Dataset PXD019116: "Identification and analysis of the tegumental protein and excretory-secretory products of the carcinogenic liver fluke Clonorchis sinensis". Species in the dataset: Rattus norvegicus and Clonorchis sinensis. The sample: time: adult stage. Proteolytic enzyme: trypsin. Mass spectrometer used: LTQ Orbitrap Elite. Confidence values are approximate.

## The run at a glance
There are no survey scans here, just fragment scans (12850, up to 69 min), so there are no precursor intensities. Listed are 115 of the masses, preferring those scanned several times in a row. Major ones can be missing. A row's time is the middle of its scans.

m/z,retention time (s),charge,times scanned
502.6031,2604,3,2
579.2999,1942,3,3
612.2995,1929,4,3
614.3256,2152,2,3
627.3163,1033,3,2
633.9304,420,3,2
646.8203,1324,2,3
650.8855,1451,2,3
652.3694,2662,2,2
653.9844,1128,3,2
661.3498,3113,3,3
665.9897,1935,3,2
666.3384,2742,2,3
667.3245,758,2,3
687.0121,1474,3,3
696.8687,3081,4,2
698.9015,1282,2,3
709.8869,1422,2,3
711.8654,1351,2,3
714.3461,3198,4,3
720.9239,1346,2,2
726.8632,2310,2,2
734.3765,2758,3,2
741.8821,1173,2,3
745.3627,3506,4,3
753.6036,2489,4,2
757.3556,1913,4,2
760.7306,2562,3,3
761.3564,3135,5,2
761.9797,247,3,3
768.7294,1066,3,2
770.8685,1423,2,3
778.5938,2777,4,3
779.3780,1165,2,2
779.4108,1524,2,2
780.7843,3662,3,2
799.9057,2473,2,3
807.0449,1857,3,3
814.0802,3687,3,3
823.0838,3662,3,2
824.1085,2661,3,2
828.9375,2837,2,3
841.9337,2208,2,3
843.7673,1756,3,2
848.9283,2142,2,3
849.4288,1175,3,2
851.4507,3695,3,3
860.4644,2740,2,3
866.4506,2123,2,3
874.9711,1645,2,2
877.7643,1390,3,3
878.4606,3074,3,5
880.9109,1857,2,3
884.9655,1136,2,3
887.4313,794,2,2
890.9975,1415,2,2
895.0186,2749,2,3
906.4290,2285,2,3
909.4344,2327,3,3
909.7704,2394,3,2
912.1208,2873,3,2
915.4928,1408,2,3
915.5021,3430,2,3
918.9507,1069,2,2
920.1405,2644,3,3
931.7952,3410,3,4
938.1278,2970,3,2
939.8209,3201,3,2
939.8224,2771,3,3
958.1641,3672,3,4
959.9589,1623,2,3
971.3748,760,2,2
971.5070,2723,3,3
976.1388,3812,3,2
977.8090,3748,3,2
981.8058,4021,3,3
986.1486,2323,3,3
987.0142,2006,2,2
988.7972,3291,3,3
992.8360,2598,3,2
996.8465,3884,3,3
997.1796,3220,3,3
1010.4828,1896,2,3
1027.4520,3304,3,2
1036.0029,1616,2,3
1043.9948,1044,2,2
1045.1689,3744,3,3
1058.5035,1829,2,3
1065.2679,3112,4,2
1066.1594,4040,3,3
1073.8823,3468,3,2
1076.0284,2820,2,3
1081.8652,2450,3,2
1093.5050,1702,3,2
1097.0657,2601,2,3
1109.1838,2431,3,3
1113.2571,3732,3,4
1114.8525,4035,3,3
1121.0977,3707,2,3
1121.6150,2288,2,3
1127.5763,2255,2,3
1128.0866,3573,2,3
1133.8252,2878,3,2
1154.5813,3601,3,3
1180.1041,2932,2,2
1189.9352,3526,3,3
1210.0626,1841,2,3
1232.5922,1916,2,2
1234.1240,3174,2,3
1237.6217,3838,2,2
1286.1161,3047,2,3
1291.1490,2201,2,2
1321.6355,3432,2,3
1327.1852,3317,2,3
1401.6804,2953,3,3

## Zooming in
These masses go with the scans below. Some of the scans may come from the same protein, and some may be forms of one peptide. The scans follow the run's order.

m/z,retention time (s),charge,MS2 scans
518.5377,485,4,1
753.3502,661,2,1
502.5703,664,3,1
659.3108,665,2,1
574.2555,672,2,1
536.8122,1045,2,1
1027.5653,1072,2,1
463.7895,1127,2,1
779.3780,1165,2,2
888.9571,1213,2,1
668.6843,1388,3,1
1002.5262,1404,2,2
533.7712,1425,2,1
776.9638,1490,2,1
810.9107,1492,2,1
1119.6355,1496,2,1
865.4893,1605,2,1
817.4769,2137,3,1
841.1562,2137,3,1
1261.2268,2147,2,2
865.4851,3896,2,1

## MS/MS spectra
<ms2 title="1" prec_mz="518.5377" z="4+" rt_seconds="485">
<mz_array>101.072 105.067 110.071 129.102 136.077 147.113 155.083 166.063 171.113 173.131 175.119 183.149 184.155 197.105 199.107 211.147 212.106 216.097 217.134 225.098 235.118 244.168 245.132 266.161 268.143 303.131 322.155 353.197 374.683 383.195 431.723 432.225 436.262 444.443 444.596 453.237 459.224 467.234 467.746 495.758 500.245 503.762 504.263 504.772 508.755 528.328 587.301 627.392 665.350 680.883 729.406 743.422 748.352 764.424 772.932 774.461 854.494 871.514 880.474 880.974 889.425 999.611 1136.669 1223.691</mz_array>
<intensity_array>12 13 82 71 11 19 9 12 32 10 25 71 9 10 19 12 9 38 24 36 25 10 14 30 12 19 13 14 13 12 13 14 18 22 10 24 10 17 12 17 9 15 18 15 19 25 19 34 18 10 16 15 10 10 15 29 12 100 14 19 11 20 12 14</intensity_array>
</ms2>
Ion assignments: 147.113 y1, 244.168 y2, 528.328 y4, 627.392 y5, 774.461 y6, 871.514 y7, 436.262 y7++, 999.611 y8, 1136.669 y9, 1223.691 y10, 680.883 y11++, 729.406 y12++, 772.932 y13++, 880.474 y15++, 199.107 b2, 129.102 y1-H2O, 854.494 y7-NH3, 764.424 y13-NH3++, 459.224 b9-H2O++, 171.113 a2, 303.131 internal SQS, 587.301 internal PHSHK, 101.072 imm. Q, 110.071 imm. H, 880.974 y15++ isotope
Candidate: TPISQSPHSHKPFVQRPK
Posterior probability: 99%
Protein: Cystathionine beta-synthase (CSKR_113696, A0A8T1MXP9)

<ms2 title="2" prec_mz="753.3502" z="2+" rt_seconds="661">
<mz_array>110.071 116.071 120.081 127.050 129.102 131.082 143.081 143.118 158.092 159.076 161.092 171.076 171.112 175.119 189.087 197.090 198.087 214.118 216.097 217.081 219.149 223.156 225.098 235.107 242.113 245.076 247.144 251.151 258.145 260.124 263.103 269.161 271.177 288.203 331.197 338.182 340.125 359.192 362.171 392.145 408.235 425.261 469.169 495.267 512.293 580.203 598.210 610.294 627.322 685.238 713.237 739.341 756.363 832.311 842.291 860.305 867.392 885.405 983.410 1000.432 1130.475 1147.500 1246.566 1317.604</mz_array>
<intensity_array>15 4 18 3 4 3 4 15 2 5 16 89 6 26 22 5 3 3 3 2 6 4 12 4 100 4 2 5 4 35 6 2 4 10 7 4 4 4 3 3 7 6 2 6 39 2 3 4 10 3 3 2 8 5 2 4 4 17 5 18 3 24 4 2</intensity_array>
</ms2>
Ion assignments: 175.119 y1, 288.203 y2, 425.261 y3, 512.293 y4, 627.322 y5, 756.363 y6, 885.405 y7, 1000.432 y8, 1147.500 y9, 1246.566 y10, 1317.604 y11, 189.087 b2, 260.124 b3, 359.192 b4, 158.092 y1-NH3, 271.177 y2-NH3, 408.235 y3-NH3, 495.267 y4-NH3, 610.294 y5-NH3, 739.341 y6-NH3, 867.392 y7-H2O, 983.410 y8-NH3, 1130.475 y9-NH3, 171.076 b2-H2O, 242.113 b3-H2O, 161.092 a2, 331.197 a4, 131.082 internal SA-CO, 143.118 internal AV-CO, 159.076 internal SA, 171.112 internal AV, 217.081 internal DE-CO, 219.149 internal VF-CO, 223.156 internal HI-CO, 225.098 internal SH, 235.107 internal FD-CO, 245.076 internal DE, 247.144 internal VF, 251.151 internal HI, 258.145 internal SAV, 263.103 internal FD, 338.182 internal SHI, 340.125 internal DSH, 362.171 internal VFD, 392.145 internal FDE, 469.169 internal EDSH, 110.071 imm. H, 120.081 imm. F
Candidate: TSAVFDEEDSHIR
Posterior probability: 99%
Protein: Cystathionine beta-synthase (CSKR_113696, A0A8T1MXP9)

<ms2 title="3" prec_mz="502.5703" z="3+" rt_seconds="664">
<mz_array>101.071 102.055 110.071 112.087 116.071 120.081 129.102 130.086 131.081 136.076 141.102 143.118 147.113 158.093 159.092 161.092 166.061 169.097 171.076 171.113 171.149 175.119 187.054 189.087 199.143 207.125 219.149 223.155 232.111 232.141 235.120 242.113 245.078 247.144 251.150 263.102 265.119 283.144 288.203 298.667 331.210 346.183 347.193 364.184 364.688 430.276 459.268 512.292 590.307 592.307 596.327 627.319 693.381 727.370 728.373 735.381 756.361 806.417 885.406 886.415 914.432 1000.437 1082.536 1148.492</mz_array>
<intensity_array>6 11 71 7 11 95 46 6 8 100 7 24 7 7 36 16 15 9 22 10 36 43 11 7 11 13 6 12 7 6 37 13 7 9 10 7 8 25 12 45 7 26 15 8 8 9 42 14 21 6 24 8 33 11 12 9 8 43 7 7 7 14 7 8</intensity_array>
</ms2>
The same neutral mass as scan 2, at another charge and at about the same time. Recurring here: scan 2's b2, y1, y2, y4, y5, y6, y7 and y8.
Ion assignments: 175.119 y1, 288.203 y2, 512.292 y4, 627.319 y5, 756.361 y6, 885.406 y7, 1000.437 y8, 189.087 b2, 158.093 y1-NH3, 171.076 b2-H2O, 242.113 b3-H2O, 161.092 a2, 102.055 imm. E, 110.071 imm. H, 112.087 imm. R-NH3, 120.081 imm. F, 886.415 y7 isotope
Candidate: TSAVFDEEDSHIR
Posterior probability: 99%
Protein: Cystathionine beta-synthase (CSKR_113696, A0A8T1MXP9)
Probable co-eluting peptide: YFPHIGNR (2+, m/z 502.26): 346.183 y3, 459.268 y4, 596.327 y5, 693.381 y6

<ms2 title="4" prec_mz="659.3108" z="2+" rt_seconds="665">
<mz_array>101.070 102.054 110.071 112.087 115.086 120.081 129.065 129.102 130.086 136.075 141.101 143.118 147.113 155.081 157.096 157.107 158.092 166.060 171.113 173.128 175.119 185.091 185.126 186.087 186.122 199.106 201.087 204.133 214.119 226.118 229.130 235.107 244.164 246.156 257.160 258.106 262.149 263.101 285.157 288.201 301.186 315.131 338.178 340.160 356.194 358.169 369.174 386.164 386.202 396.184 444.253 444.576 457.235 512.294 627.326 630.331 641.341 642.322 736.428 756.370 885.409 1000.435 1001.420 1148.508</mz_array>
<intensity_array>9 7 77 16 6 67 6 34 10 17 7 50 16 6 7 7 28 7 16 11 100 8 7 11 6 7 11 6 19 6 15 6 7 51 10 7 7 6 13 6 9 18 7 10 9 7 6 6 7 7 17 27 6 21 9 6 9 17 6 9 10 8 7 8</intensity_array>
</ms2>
Relative to scan 2, this peptide measures about 188.08 Da lighter. Shared peaks include scan 2's y1, y2, y4, y5, y6, y7 and y8. Moved by the same mass: scan 2's b4 to 171.113 (b2 here).
Ion assignments: 175.119 y1, 288.201 y2, 512.294 y4, 627.326 y5, 756.370 y6, 885.409 y7, 1000.435 y8, 171.113 b2, 157.107 y1-H2O, 158.092 y1-NH3, 143.118 a2, 235.107 internal FD-CO, 263.101 internal FD, 102.054 imm. E, 110.071 imm. H, 112.087 imm. R-NH3, 120.081 imm. F
Candidate: AVFDEEDSHIR
Posterior probability: 99%
Protein: Cystathionine beta-synthase (CSKR_113696, A0A8T1MXP9)

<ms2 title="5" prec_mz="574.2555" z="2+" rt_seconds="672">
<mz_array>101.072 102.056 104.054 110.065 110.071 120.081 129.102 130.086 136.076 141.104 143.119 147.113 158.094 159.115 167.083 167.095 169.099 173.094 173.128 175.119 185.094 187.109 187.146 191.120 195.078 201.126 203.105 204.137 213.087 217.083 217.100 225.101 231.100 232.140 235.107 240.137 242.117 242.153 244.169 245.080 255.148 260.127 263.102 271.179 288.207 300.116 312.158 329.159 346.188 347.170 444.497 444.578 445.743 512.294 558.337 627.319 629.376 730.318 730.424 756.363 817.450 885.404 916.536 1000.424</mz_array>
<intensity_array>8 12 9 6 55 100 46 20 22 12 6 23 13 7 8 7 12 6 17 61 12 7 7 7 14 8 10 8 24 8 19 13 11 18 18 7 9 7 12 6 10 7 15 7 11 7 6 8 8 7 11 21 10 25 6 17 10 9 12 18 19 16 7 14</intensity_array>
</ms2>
Relative to scan 4, this peptide measures about 170.11 Da lighter. The peaks in common include scan 4's y1, y4, y5, y6, y7 and y8.
Ion assignments: 175.119 y1, 512.294 y4, 627.319 y5, 756.363 y6, 885.404 y7, 1000.424 y8, 263.102 b2, 158.094 y1-NH3, 271.179 y2-NH3, 235.107 a2, 102.056 imm. E, 110.071 imm. H, 120.081 imm. F
Candidate: FDEEDSHIR
Posterior probability: 99%
Protein: Cystathionine beta-synthase (CSKR_113696, A0A8T1MXP9)

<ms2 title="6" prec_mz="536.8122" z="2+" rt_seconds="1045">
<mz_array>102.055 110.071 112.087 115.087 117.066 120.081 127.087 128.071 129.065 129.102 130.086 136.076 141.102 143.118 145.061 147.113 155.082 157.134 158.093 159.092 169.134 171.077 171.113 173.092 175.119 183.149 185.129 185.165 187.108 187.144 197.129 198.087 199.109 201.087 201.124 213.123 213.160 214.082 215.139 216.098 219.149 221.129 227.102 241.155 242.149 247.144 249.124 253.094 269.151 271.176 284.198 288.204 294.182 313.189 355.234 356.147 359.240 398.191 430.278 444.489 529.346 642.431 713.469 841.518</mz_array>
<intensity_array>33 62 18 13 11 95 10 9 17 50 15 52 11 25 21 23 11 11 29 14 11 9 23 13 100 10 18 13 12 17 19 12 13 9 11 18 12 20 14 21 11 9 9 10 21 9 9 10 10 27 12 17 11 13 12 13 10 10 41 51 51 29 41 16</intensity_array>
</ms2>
Ion assignments: 175.119 y1, 288.204 y2, 359.240 y3, 430.278 y4, 529.346 y5, 642.431 y6, 713.469 y7, 145.061 b2, 158.093 y1-NH3, 271.176 y2-NH3, 214.082 b3-H2O, 117.066 a2, 198.087 internal SGA-H2O, 216.098 internal SGA, 242.149 internal VAA, 284.198 internal ALV, 313.189 internal GAAL, 355.234 internal AALV, 112.087 imm. R-NH3
Candidate: GSSGAALVAALR
Posterior probability: 99%
Protein: Cystathionine beta-synthase (CSKR_113696, A0A8T1MXP9)

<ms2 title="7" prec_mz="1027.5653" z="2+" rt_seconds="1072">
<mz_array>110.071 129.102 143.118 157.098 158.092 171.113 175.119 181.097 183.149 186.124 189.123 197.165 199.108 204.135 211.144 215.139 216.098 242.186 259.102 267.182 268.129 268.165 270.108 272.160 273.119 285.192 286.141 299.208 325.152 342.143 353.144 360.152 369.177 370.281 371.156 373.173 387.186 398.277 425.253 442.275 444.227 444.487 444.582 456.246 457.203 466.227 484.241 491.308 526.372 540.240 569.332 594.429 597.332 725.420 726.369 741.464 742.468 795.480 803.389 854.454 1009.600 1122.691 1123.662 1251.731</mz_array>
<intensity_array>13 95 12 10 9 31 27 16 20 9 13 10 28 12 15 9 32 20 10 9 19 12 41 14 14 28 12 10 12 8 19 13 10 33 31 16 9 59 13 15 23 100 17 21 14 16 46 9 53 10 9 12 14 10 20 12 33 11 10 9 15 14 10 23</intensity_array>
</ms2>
Ion assignments: 189.123 y2, 803.389 y9, 186.124 b2, 285.192 b3, 398.277 b4, 526.372 b5, 795.480 b8, 1009.600 b10, 1122.691 b11, 1251.731 b12, 725.420 b14++, 171.113 y2-H2O, 267.182 b3-H2O, 268.165 b3-NH3, 370.281 a4, 259.102 internal SGN, 268.129 internal PTS-H2O, 270.108 internal PGD, 272.160 internal TGL, 273.119 internal GNT, 286.141 internal PTS, 360.152 internal TSGN, 371.156 internal PGDT, 387.186 internal GDTL, 457.203 internal PTSGN, 484.241 internal PGDTL
Candidate: KGVLKPGDTLIEPTSGNTGLG
Posterior probability: 99%
Protein: Cystathionine beta-synthase (CSKR_113696, A0A8T1MXP9)

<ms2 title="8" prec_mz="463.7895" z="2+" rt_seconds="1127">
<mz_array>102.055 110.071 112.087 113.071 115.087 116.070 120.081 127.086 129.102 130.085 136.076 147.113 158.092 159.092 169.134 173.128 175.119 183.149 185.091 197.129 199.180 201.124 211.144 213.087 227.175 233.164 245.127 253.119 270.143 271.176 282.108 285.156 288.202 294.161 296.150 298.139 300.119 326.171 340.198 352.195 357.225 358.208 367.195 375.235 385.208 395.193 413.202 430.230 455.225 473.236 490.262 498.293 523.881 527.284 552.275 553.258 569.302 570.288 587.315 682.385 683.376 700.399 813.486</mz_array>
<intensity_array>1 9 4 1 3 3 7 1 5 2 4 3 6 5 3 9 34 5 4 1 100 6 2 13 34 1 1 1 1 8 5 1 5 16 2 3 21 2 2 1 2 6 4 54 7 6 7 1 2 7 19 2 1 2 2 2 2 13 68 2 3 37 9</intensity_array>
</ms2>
Ion assignments: 175.119 y1, 288.202 y2, 375.235 y3, 490.262 y4, 587.315 y5, 294.161 y5++, 700.399 y6, 813.486 y7, 227.175 b2, 158.092 y1-NH3, 271.176 y2-NH3, 357.225 y3-H2O, 358.208 y3-NH3, 473.236 y4-NH3, 569.302 y5-H2O, 570.288 y5-NH3, 285.156 y5-H2O++, 682.385 y6-H2O, 683.376 y6-NH3, 199.180 a2, 173.128 internal SI-CO, 183.149 internal LP-CO, 185.091 internal PD-CO, 201.124 internal SI, 211.144 internal LP, 213.087 internal PD, 282.108 internal PDS-H2O, 300.119 internal PDS, 326.171 internal LPD, 413.202 internal LPDS, 112.087 imm. R-NH3
Candidate: IILPDSIR
Posterior probability: 99%
Protein: Cystathionine beta-synthase (CSKR_113696, A0A8T1MXP9)

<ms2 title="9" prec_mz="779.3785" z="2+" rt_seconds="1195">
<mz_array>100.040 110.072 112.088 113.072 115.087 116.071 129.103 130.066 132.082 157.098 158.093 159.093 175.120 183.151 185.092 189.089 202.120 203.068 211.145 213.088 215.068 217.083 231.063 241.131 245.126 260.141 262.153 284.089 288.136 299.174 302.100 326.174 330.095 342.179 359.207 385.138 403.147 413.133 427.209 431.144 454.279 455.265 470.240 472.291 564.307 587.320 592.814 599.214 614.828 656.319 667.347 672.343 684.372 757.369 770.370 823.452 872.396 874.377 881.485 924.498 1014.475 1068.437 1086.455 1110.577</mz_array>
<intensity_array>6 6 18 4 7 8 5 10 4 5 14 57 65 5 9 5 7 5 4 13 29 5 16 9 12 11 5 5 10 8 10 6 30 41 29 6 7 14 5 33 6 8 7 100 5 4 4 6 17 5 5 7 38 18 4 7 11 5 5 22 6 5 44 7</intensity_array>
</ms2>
Ion assignments: 175.120 y1, 262.153 y2, 359.207 y3, 472.291 y4, 587.320 y5, 684.372 y6, 564.307 y9++, 614.828 y10++, 672.343 y11++, 100.040 b1, 215.068 b2, 330.095 b3, 431.144 b4, 874.377 b7, 1086.455 b9, 158.093 y1-NH3, 245.126 y2-NH3, 342.179 y3-NH3, 454.279 y4-H2O, 455.265 y4-NH3, 667.347 y6-NH3, 823.452 y7-NH3, 924.498 y8-NH3, 1110.577 y9-NH3, 413.133 b4-H2O, 599.214 b5-H2O, 1068.437 b9-H2O, 302.100 a3, 403.147 a4, 770.370 precursor-H2O++, 157.098 internal PS-CO, 183.151 internal LP-CO, 185.092 internal PS, 189.089 internal DT-CO, 203.068 internal DD-CO, 211.145 internal LP, 213.088 internal PD, 217.083 internal DT, 231.063 internal DD, 260.141 internal TW-CO, 288.136 internal TW, 326.174 internal PDL, 470.240 internal TRPD, 112.088 imm. R-NH3, 159.093 imm. W
Candidate: [+42.0106]-GDDTWTRPDLPSR
Posterior probability: 99%
Protein: Cystathionine beta-synthase (CSKR_113696, A0A8T1MXP9)

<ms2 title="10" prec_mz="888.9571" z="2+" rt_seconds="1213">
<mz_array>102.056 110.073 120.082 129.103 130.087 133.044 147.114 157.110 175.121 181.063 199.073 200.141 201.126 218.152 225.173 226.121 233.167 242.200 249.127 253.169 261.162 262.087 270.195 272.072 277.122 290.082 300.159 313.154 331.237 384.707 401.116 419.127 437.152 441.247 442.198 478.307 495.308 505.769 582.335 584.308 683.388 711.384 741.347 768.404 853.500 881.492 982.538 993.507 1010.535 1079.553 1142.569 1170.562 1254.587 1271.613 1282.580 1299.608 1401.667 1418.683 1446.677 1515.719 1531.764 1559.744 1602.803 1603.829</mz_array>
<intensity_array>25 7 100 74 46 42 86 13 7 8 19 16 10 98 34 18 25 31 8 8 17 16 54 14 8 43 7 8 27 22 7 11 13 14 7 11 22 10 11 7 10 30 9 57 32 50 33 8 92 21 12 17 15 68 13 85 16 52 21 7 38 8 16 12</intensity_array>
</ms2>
Ion assignments: 147.114 y1, 218.152 y2, 331.237 y3, 478.307 y4, 270.195 b2, 495.308 b4, 582.335 b5, 711.384 b6, 768.404 b7, 384.707 b7++, 881.492 b8, 441.247 b8++, 1010.535 b9, 505.769 b9++, 1170.562 b10, 1299.608 b11, 1446.677 b12, 1559.744 b13, 129.103 y1-H2O, 130.087 y1-NH3, 200.141 y2-H2O, 201.126 y2-NH3, 1602.803 y14-H2O, 253.169 b2-NH3, 993.507 b9-NH3, 1282.580 b11-NH3, 242.200 a2, 683.388 a6, 853.500 a8, 982.538 a9, 1142.569 a10, 1271.613 a11, 1418.683 a12, 1531.764 a13, 226.121 internal PQ, 233.167 internal FL-CO, 249.127 internal EF-CO, 261.162 internal FL, 262.087 internal EC[+57.0215]-CO, 272.072 internal EC[+57.0215]-H2O, 277.122 internal EF, 290.082 internal EC[+57.0215], 300.159 internal EGL, 313.154 internal PQS, 401.116 internal EC[+57.0215]E-H2O, 419.127 internal EC[+57.0215]E, 437.152 internal C[+57.0215]EF, 442.198 internal PQSE, 102.056 imm. E, 120.082 imm. F, 133.044 imm. C(cam)
Candidate: RIPQSEGLEC[+57.0215]EFLAK
Posterior probability: 99%
Protein: Cystathionine beta-synthase (CSKR_113696, A0A8T1MXP9)

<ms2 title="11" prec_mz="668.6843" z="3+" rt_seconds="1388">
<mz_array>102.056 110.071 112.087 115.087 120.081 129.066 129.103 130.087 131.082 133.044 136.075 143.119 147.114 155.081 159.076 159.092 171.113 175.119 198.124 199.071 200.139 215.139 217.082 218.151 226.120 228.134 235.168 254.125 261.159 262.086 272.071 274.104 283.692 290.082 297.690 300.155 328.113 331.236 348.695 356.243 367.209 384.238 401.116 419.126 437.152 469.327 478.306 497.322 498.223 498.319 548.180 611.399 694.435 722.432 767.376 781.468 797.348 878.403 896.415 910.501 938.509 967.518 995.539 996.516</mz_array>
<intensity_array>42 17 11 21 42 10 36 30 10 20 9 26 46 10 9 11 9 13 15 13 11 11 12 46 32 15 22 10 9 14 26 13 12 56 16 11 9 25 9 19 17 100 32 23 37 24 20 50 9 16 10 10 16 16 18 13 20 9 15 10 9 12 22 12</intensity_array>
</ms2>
Relative to scan 10, the neutral mass is about 227.13 Da heavier. The peaks in common include scan 10's y1, y2, y3 and y4. Moved by the same mass: scan 10's b2 to 497.322 (b4 here), b4 to 722.432 (b6 here), b6 to 938.509 (b8 here), b7 to 995.539 (b9 here).
Ion assignments: 147.114 y1, 218.151 y2, 331.236 y3, 478.306 y4, 767.376 y6, 896.415 y7, 228.134 b2, 384.238 b3, 497.322 b4, 297.690 b5++, 722.432 b6, 938.509 b8, 995.539 b9, 129.103 y1-H2O, 130.087 y1-NH3, 878.403 y7-H2O, 367.209 b3-NH3, 200.139 a2, 356.243 a3, 469.327 a4, 694.435 a6, 143.119 internal GL-CO, 171.113 internal GL, 198.124 internal PQ-CO, 199.071 internal SE-H2O, 217.082 internal SE, 226.120 internal PQ, 261.159 internal FL, 262.086 internal EC[+57.0215]-CO, 272.071 internal EC[+57.0215]-H2O, 274.104 internal SEG, 290.082 internal EC[+57.0215], 300.155 internal EGL, 401.116 internal EC[+57.0215]E-H2O, 419.126 internal EC[+57.0215]E, 437.152 internal C[+57.0215]EF, 102.056 imm. E, 112.087 imm. R-NH3, 120.081 imm. F, 133.044 imm. C(cam)
Candidate: LNRIPQSEGLEC[+57.0215]EFLAK
Posterior probability: 99%
Protein: Cystathionine beta-synthase (CSKR_113696, A0A8T1MXP9)

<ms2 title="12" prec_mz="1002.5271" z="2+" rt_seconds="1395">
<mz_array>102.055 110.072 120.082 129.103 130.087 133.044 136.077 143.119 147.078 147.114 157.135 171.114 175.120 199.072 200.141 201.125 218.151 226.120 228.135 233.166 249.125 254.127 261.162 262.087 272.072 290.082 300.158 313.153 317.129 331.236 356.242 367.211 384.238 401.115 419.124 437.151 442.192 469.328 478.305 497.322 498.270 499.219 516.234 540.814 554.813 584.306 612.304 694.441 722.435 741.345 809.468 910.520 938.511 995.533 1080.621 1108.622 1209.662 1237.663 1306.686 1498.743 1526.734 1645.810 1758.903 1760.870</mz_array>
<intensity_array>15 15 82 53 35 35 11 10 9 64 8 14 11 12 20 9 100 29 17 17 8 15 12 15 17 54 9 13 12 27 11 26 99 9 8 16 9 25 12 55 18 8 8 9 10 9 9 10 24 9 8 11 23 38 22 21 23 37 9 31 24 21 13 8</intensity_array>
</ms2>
The same neutral mass as scan 11, at another charge and at about the same time. Shared peaks include scan 11's b4, b6, b8, b9, y1, y2, y3 and y4.
Ion assignments: 147.114 y1, 218.151 y2, 331.236 y3, 478.305 y4, 228.135 b2, 384.238 b3, 497.322 b4, 722.435 b6, 809.468 b7, 938.511 b8, 995.533 b9, 498.270 b9++, 1108.622 b10, 554.813 b10++, 1237.663 b11, 1526.734 b13, 129.103 y1-H2O, 130.087 y1-NH3, 201.125 y2-NH3, 1758.903 y15-H2O, 367.211 b3-NH3, 200.141 a2, 356.242 a3, 469.328 a4, 694.441 a6, 910.520 a8, 1080.621 a10, 1209.662 a11, 1498.743 a13, 143.119 internal GL-CO, 171.114 internal GL, 226.120 internal PQ, 233.166 internal FL-CO, 261.162 internal FL, 262.087 internal EC[+57.0215]-CO, 272.072 internal EC[+57.0215]-H2O, 290.082 internal EC[+57.0215], 300.158 internal EGL, 313.153 internal PQS, 401.115 internal EC[+57.0215]E-H2O, 419.124 internal EC[+57.0215]E, 437.151 internal C[+57.0215]EF, 499.219 internal PQSEG, 612.304 internal PQSEGL, 102.055 imm. E, 120.082 imm. F, 133.044 imm. C(cam)
Candidate: LNRIPQSEGLEC[+57.0215]EFLAK
Posterior probability: 99%
Protein: Cystathionine beta-synthase (CSKR_113696, A0A8T1MXP9)

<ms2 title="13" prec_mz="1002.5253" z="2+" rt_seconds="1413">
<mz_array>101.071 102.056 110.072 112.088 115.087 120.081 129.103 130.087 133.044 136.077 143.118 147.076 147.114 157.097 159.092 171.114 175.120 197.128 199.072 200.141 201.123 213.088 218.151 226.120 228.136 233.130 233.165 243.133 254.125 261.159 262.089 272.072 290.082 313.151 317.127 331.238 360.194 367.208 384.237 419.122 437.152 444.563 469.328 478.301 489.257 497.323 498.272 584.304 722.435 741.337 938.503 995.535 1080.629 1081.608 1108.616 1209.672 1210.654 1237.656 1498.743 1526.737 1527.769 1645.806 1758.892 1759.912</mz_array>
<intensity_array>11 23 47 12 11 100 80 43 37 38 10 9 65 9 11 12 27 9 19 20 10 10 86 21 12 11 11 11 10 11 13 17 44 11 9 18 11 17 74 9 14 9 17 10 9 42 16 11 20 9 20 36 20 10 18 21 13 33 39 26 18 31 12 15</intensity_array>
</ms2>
The same precursor as scan 12 and at about the same time. The peaks in common include scan 12's b9++, b10, b11, b13, y1, y2, y3 and y4.
Ion assignments: 147.114 y1, 218.151 y2, 331.238 y3, 478.301 y4, 228.136 b2, 384.237 b3, 497.323 b4, 722.435 b6, 938.503 b8, 995.535 b9, 498.272 b9++, 1108.616 b10, 1237.656 b11, 1526.737 b13, 129.103 y1-H2O, 130.087 y1-NH3, 201.123 y2-NH3, 1758.892 y15-H2O, 367.208 b3-NH3, 200.141 a2, 469.328 a4, 1080.629 a10, 1209.672 a11, 1498.743 a13, 143.118 internal GL-CO, 171.114 internal GL, 226.120 internal PQ, 233.165 internal FL-CO, 243.133 internal LE, 261.159 internal FL, 262.089 internal EC[+57.0215]-CO, 272.072 internal EC[+57.0215]-H2O, 290.082 internal EC[+57.0215], 313.151 internal PQS, 419.122 internal EC[+57.0215]E, 437.152 internal C[+57.0215]EF, 101.071 imm. Q, 102.056 imm. E, 112.088 imm. R-NH3, 120.081 imm. F, 133.044 imm. C(cam)
Candidate: LNRIPQSEGLEC[+57.0215]EFLAK
Posterior probability: 99%
Protein: Cystathionine beta-synthase (CSKR_113696, A0A8T1MXP9)

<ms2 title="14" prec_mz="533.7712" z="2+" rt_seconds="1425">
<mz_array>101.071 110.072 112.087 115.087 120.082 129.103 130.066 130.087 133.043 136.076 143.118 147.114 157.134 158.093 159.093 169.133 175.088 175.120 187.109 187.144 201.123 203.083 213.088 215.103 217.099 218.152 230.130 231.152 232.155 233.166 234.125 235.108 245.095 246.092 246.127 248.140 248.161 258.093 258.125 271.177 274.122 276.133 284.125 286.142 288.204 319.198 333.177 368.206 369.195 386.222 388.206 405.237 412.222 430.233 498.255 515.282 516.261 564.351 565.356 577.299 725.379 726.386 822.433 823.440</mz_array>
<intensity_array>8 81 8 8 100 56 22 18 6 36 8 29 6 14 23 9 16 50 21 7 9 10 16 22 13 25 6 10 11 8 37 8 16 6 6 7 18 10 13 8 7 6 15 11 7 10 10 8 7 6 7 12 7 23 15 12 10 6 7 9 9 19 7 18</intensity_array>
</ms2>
Ion assignments: 147.114 y1, 218.152 y2, 333.177 y3, 430.233 y4, 577.299 y5, 129.103 y1-H2O, 130.087 y1-NH3, 201.123 y2-NH3, 412.222 y4-H2O, 245.095 b2-NH3, 234.125 a2, 284.125 internal PDA, 120.082 imm. F
Candidate: NFIDFPDAK
Posterior probability: 99%
Protein: Cystathionine beta-synthase (CSKR_113696, A0A8T1MXP9)

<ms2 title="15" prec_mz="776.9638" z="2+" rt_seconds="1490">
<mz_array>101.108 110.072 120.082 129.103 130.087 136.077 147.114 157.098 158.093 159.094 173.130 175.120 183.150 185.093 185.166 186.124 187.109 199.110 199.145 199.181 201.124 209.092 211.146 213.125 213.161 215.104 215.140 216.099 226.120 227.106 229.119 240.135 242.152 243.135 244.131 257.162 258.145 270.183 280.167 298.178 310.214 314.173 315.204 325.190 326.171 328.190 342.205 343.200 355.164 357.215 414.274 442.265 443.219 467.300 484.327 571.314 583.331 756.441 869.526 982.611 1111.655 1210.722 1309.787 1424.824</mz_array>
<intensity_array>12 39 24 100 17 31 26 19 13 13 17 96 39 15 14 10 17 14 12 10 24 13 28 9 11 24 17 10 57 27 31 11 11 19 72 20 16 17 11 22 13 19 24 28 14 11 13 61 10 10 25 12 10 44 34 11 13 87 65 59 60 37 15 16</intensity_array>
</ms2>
Ion assignments: 175.120 y1, 484.327 y4, 756.441 y7, 869.526 y8, 982.611 y9, 1111.655 y10, 1210.722 y11, 1309.787 y12, 1424.824 y13, 244.131 b2, 343.200 b3, 442.265 b4, 571.314 b5, 158.093 y1-NH3, 257.162 y2-NH3, 467.300 y4-NH3, 226.120 b2-H2O, 227.106 b2-NH3, 325.190 b3-H2O, 326.171 b3-NH3, 101.108 a1, 315.204 a3, 414.274 a4, 183.150 internal PL-CO, 185.166 internal LV-CO, 187.109 internal DV-CO, 199.110 internal TP, 199.145 internal VV, 201.124 internal VE-CO, 211.146 internal PL, 213.161 internal LV, 215.104 internal DV, 215.140 internal EL-CO, 216.099 internal NT, 229.119 internal VE, 243.135 internal EL, 310.214 internal PLV, 314.173 internal DVV, 328.190 internal VVE, 342.205 internal VEL, 443.219 internal DVVE
Candidate: KDVVELIGNTPLVR
Posterior probability: 99%
Protein: Cystathionine beta-synthase (CSKR_113696, A0A8T1MXP9)

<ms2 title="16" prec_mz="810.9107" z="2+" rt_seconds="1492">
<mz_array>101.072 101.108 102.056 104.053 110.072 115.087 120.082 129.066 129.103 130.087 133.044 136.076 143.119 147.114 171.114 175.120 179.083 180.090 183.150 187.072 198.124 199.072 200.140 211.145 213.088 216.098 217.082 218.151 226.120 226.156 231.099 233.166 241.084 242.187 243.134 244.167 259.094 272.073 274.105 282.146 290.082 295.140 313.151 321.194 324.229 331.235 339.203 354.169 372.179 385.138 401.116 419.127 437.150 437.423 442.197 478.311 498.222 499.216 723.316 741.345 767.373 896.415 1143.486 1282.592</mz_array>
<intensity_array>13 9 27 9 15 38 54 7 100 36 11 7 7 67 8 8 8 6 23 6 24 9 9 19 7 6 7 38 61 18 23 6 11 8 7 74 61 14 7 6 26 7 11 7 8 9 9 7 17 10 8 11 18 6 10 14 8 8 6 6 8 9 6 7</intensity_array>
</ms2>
Compared with scan 10, the neutral mass is about 156.09 Da lighter. Recurring here: scan 10's y1, y2, y3 and y4.
Ion assignments: 147.114 y1, 218.151 y2, 331.235 y3, 478.311 y4, 767.373 y6, 896.415 y7, 1282.592 y11, 211.145 b2, 339.203 b3, 1143.486 b10, 129.103 y1-H2O, 130.087 y1-NH3, 200.140 y2-H2O, 321.194 b3-H2O, 183.150 a2, 274.105 internal SEG, 295.140 internal PQS-H2O, 313.151 internal PQS, 401.116 internal EC[+57.0215]E-H2O, 419.127 internal EC[+57.0215]E, 437.150 internal C[+57.0215]EF, 442.197 internal PQSE, 499.216 internal PQSEG, 101.072 imm. Q, 101.108 imm. K, 102.056 imm. E, 120.082 imm. F, 133.044 imm. C(cam)
Candidate: IPQSEGLEC[+57.0215]EFLAK
Posterior probability: 99%
Protein: Cystathionine beta-synthase (CSKR_113696, A0A8T1MXP9)

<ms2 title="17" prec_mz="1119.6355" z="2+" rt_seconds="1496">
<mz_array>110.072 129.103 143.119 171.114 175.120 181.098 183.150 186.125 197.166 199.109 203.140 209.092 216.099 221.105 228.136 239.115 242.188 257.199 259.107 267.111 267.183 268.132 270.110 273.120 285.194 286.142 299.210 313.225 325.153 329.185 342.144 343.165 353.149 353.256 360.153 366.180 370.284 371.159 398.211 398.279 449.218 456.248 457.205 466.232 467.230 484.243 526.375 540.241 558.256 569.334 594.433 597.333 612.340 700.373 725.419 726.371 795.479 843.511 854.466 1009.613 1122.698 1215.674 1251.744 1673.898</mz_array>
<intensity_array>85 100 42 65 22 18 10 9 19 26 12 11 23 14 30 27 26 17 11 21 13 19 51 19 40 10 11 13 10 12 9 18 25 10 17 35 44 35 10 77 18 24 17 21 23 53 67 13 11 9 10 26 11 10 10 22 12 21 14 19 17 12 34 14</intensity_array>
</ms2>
Relative to scan 7, this peptide measures about 184.14 Da heavier. Recurring here: that scan's b3, b4, b5, b8, b10, b11, b12 and b14++.
Ion assignments: 203.140 y2, 186.125 b2, 285.194 b3, 398.279 b4, 526.375 b5, 795.479 b8, 1009.613 b10, 1122.698 b11, 1251.744 b12, 725.419 b14++, 854.466 b17++, 267.183 b3-H2O, 257.199 a3, 370.284 a4, 228.136 internal GLG, 259.107 internal SGN, 268.132 internal PTS-H2O, 270.110 internal PGD, 273.120 internal GNT, 286.142 internal PTS, 329.185 internal TGLG, 343.165 internal PTSG, 360.153 internal TSGN, 371.159 internal PGDT, 457.205 internal PTSGN, 484.243 internal PGDTL, 558.256 internal PTSGNT
Candidate: KGVLKPGDTLIEPTSGNTGLGLA
Posterior probability: 99%
Protein: Cystathionine beta-synthase (CSKR_113696, A0A8T1MXP9)

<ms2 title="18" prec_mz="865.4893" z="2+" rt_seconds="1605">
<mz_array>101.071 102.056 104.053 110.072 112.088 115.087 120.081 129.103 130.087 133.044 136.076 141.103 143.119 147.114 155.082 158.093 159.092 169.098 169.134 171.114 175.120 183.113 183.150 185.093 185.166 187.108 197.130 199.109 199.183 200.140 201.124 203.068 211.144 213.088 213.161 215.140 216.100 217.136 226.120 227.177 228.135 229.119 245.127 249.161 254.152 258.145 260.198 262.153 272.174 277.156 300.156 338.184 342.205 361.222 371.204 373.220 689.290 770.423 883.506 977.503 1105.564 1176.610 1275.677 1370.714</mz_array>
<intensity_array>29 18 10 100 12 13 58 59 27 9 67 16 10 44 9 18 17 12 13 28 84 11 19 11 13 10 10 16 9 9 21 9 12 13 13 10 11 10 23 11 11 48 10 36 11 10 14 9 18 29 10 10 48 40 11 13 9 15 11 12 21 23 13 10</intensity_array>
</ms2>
Ion assignments: 175.120 y1, 262.153 y2, 977.503 y11, 1105.564 y13, 1176.610 y14, 1275.677 y15, 229.119 b2, 342.205 b3, 158.093 y1-NH3, 245.127 y2-NH3, 201.124 a2, 216.100 internal GTG, 228.135 internal VAG, 258.145 internal GLS, 112.088 imm. R-NH3
Candidate: LDLIVAGAGTGGTATGLSR
Posterior probability: 90%
Protein: Cystathionine beta-synthase (CSKR_113696, A0A8T1MXP9)

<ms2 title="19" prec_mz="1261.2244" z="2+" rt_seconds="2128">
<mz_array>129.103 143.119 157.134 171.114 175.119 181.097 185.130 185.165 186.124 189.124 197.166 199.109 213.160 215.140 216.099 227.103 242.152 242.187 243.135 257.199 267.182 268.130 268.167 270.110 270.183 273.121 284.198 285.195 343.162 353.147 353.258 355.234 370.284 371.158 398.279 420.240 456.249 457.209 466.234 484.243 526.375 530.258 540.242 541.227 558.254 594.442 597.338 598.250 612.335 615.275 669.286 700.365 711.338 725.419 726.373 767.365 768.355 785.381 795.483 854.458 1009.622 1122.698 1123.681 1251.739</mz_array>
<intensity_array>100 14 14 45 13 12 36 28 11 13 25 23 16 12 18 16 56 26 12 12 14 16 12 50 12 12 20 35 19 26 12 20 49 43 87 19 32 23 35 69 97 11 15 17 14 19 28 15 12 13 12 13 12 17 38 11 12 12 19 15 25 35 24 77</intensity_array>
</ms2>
Against scan 17, the neutral mass is about 283.18 Da heavier. The peaks in common include that scan's b4, b5, b8, b10, b11, b12, b14++ and b17++.
Ion assignments: 189.124 y2, 186.124 b2, 285.195 b3, 398.279 b4, 526.375 b5, 795.483 b8, 1009.622 b10, 1122.698 b11, 1251.739 b12, 725.419 b14++, 854.458 b17++, 171.114 y2-H2O, 284.198 y3-H2O, 355.234 y4-H2O, 267.182 b3-H2O, 268.167 b3-NH3, 257.199 a3, 370.284 a4, 242.152 internal GLA, 270.110 internal PGD, 270.183 internal GVL, 273.121 internal GNT, 343.162 internal PTSG, 371.158 internal PGDT, 457.209 internal PTSGN, 484.243 internal PGDTL, 558.254 internal PTSGNT
Candidate: KGVLKPGDTLIEPTSGNTGLGLALVA
Posterior probability: 90%
Protein: Cystathionine beta-synthase (CSKR_113696, A0A8T1MXP9)

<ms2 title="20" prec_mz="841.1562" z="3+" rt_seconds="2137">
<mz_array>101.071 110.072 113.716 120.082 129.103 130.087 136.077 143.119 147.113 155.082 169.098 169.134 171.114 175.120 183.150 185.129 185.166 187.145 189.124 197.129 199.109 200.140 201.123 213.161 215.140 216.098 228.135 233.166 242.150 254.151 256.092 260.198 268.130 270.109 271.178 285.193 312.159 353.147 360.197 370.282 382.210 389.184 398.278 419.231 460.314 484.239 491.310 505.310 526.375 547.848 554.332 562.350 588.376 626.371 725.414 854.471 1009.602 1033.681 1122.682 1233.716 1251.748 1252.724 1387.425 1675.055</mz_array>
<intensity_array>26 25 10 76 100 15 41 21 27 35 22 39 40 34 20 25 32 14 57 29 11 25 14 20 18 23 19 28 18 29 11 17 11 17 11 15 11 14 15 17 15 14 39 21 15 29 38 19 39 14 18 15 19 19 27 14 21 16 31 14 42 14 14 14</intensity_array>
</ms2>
Same neutral mass as scan 19, in a different charge state and at about the same time. The peaks in common include that scan's b4, b5, b10, b11, b12, b14++, b17++ and y2.
Ion assignments: 189.124 y2, 285.193 b3, 398.278 b4, 526.375 b5, 1009.602 b10, 505.310 b10++, 1122.682 b11, 1251.748 b12, 626.371 b12++, 725.414 b14++, 854.471 b17++, 171.114 y2-H2O, 169.098 b2-NH3, 1233.716 b12-H2O, 370.282 a4, 228.135 internal GLG, 242.150 internal GLA, 270.109 internal PGD, 484.239 internal PGDTL
Candidate: KGVLKPGDTLIEPTSGNTGLGLALVA
Posterior probability: 90%
Protein: Cystathionine beta-synthase (CSKR_113696, A0A8T1MXP9)

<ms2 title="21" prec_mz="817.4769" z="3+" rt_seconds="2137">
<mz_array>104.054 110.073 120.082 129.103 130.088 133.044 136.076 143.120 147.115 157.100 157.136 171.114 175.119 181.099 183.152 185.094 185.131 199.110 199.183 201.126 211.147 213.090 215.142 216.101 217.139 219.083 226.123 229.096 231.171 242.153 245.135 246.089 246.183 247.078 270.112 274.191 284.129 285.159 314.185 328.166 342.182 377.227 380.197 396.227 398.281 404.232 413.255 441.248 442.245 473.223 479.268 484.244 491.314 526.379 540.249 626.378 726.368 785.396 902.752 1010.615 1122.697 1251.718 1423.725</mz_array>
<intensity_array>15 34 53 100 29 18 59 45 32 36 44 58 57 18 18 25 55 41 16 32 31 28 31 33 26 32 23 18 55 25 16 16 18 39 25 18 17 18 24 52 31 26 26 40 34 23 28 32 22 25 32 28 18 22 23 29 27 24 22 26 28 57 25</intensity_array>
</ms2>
Against scan 19, the neutral mass is about 71.03 Da lighter. Recurring here: scan 19's b4, b5, b11 and b12.
Ion assignments: 231.171 y2, 398.281 b4, 526.379 b5, 1122.697 b11, 1251.718 b12, 626.378 b12++
Candidate: KGVLKPGDTLIEPTSGNTGLGLALV
Posterior probability: 60%
Competing matches: other [40%]
Protein: Cystathionine beta-synthase (CSKR_113696, A0A8T1MXP9), if the peptide is right

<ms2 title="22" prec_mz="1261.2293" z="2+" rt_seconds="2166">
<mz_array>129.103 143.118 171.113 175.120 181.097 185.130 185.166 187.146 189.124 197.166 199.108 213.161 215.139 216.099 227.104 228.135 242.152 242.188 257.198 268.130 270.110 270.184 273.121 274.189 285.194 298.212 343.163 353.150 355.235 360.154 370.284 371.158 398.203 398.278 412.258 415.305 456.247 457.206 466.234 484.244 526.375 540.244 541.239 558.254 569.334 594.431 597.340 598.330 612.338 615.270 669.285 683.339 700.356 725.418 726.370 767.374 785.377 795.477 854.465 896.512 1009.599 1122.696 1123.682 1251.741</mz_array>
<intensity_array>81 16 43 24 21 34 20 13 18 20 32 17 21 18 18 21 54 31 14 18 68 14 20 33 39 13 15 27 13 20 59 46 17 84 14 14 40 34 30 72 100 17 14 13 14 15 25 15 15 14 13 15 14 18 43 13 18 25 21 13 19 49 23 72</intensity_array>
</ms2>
The same neutral mass as scan 20, in a different charge state and at about the same time. Recurring here: scan 20's b4, b5, b10, b11, b12, b14++, b17++ and y2.
Ion assignments: 189.124 y2, 285.194 b3, 398.278 b4, 526.375 b5, 795.477 b8, 896.512 b9, 1009.599 b10, 1122.696 b11, 1251.741 b12, 725.418 b14++, 854.465 b17++, 171.113 y2-H2O, 355.235 y4-H2O, 257.198 a3, 370.284 a4, 228.135 internal GLG, 242.152 internal GLA, 270.110 internal PGD, 270.184 internal GVL, 273.121 internal GNT, 298.212 internal LAL, 343.163 internal PTSG, 360.154 internal TSGN, 371.158 internal PGDT, 398.203 internal KPGD, 457.206 internal PTSGN, 484.244 internal PGDTL, 558.254 internal PTSGNT
Candidate: KGVLKPGDTLIEPTSGNTGLGLALVA
Posterior probability: 90%
Protein: Cystathionine beta-synthase (CSKR_113696, A0A8T1MXP9)

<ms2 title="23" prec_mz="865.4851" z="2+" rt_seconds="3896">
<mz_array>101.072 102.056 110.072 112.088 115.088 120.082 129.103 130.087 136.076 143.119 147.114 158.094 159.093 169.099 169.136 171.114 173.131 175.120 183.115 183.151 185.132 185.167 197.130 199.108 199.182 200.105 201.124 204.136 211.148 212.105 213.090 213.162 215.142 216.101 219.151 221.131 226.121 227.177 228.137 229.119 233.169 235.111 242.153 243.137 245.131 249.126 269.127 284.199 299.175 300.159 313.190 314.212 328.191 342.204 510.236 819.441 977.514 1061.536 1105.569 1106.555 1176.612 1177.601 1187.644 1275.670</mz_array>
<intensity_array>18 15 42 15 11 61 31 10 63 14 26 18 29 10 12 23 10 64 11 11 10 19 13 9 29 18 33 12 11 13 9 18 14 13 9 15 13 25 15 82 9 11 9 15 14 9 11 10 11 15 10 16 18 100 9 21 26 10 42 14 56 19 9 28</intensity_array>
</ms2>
The same precursor as scan 18, but 38 min later. Recurring here: scan 18's b2, b3, y1, y11, y13, y14 and y15.
Ion assignments: 175.120 y1, 819.441 y9, 977.514 y11, 1105.569 y13, 1176.612 y14, 1275.670 y15, 229.119 b2, 342.204 b3, 158.094 y1-NH3, 245.131 y2-NH3, 201.124 a2, 314.212 a3, 200.105 internal AGA, 216.101 internal GTG, 228.137 internal VAG, 284.199 internal IVA, 299.175 internal VAGA, 112.088 imm. R-NH3
Candidate: LDLIVAGAGTGGTATGLSR
Posterior probability: 90%
Protein: Cystathionine beta-synthase (CSKR_113696, A0A8T1MXP9)

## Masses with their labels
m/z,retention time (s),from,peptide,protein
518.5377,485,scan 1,TPISQSPHSHKPFVQRPK,Cystathionine beta-synthase (A0A8T1MXP9)
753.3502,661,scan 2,TSAVFDEEDSHIR,Cystathionine beta-synthase (A0A8T1MXP9)
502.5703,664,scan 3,TSAVFDEEDSHIR,Cystathionine beta-synthase (A0A8T1MXP9)
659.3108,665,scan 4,AVFDEEDSHIR,Cystathionine beta-synthase (A0A8T1MXP9)
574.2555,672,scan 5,FDEEDSHIR,Cystathionine beta-synthase (A0A8T1MXP9)
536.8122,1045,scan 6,GSSGAALVAALR,Cystathionine beta-synthase (A0A8T1MXP9)
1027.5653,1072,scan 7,KGVLKPGDTLIEPTSGNTGLG,Cystathionine beta-synthase (A0A8T1MXP9)
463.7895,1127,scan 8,IILPDSIR,Cystathionine beta-synthase (A0A8T1MXP9)
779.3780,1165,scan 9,[+42.0106]-GDDTWTRPDLPSR,Cystathionine beta-synthase (A0A8T1MXP9)
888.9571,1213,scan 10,RIPQSEGLEC[+57.0215]EFLAK,Cystathionine beta-synthase (A0A8T1MXP9)
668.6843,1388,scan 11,LNRIPQSEGLEC[+57.0215]EFLAK,Cystathionine beta-synthase (A0A8T1MXP9)
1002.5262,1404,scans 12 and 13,LNRIPQSEGLEC[+57.0215]EFLAK,Cystathionine beta-synthase (A0A8T1MXP9)
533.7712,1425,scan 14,NFIDFPDAK,Cystathionine beta-synthase (A0A8T1MXP9)
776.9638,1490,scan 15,KDVVELIGNTPLVR,Cystathionine beta-synthase (A0A8T1MXP9)
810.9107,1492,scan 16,IPQSEGLEC[+57.0215]EFLAK,Cystathionine beta-synthase (A0A8T1MXP9)
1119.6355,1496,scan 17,KGVLKPGDTLIEPTSGNTGLGLA,Cystathionine beta-synthase (A0A8T1MXP9)
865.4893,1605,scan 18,LDLIVAGAGTGGTATGLSR,Cystathionine beta-synthase (A0A8T1MXP9)
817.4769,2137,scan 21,KGVLKPGDTLIEPTSGNTGLGLALV (uncertain),"Cystathionine beta-synthase (A0A8T1MXP9), if the peptide is right"
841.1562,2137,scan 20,KGVLKPGDTLIEPTSGNTGLGLALVA,Cystathionine beta-synthase (A0A8T1MXP9)
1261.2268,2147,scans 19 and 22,KGVLKPGDTLIEPTSGNTGLGLALVA,Cystathionine beta-synthase (A0A8T1MXP9)
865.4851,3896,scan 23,LDLIVAGAGTGGTATGLSR,Cystathionine beta-synthase (A0A8T1MXP9)

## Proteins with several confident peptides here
- Scans 1, 2, 3, 4, 5, 6, 7, 8, 9, 10, 11, 12, 13, 14, 15, 16, 17, 18, 19, 20, 22 and 23: 16 peptides of Cystathionine beta-synthase (CSKR_113696, A0A8T1MXP9). These scans cover residues 2-14, 21-38, 41-71, 96-121, 156-168, 217-235, 314-325, 340-347 and 363-371 of its 504 residues. Scan 21 may belong here too.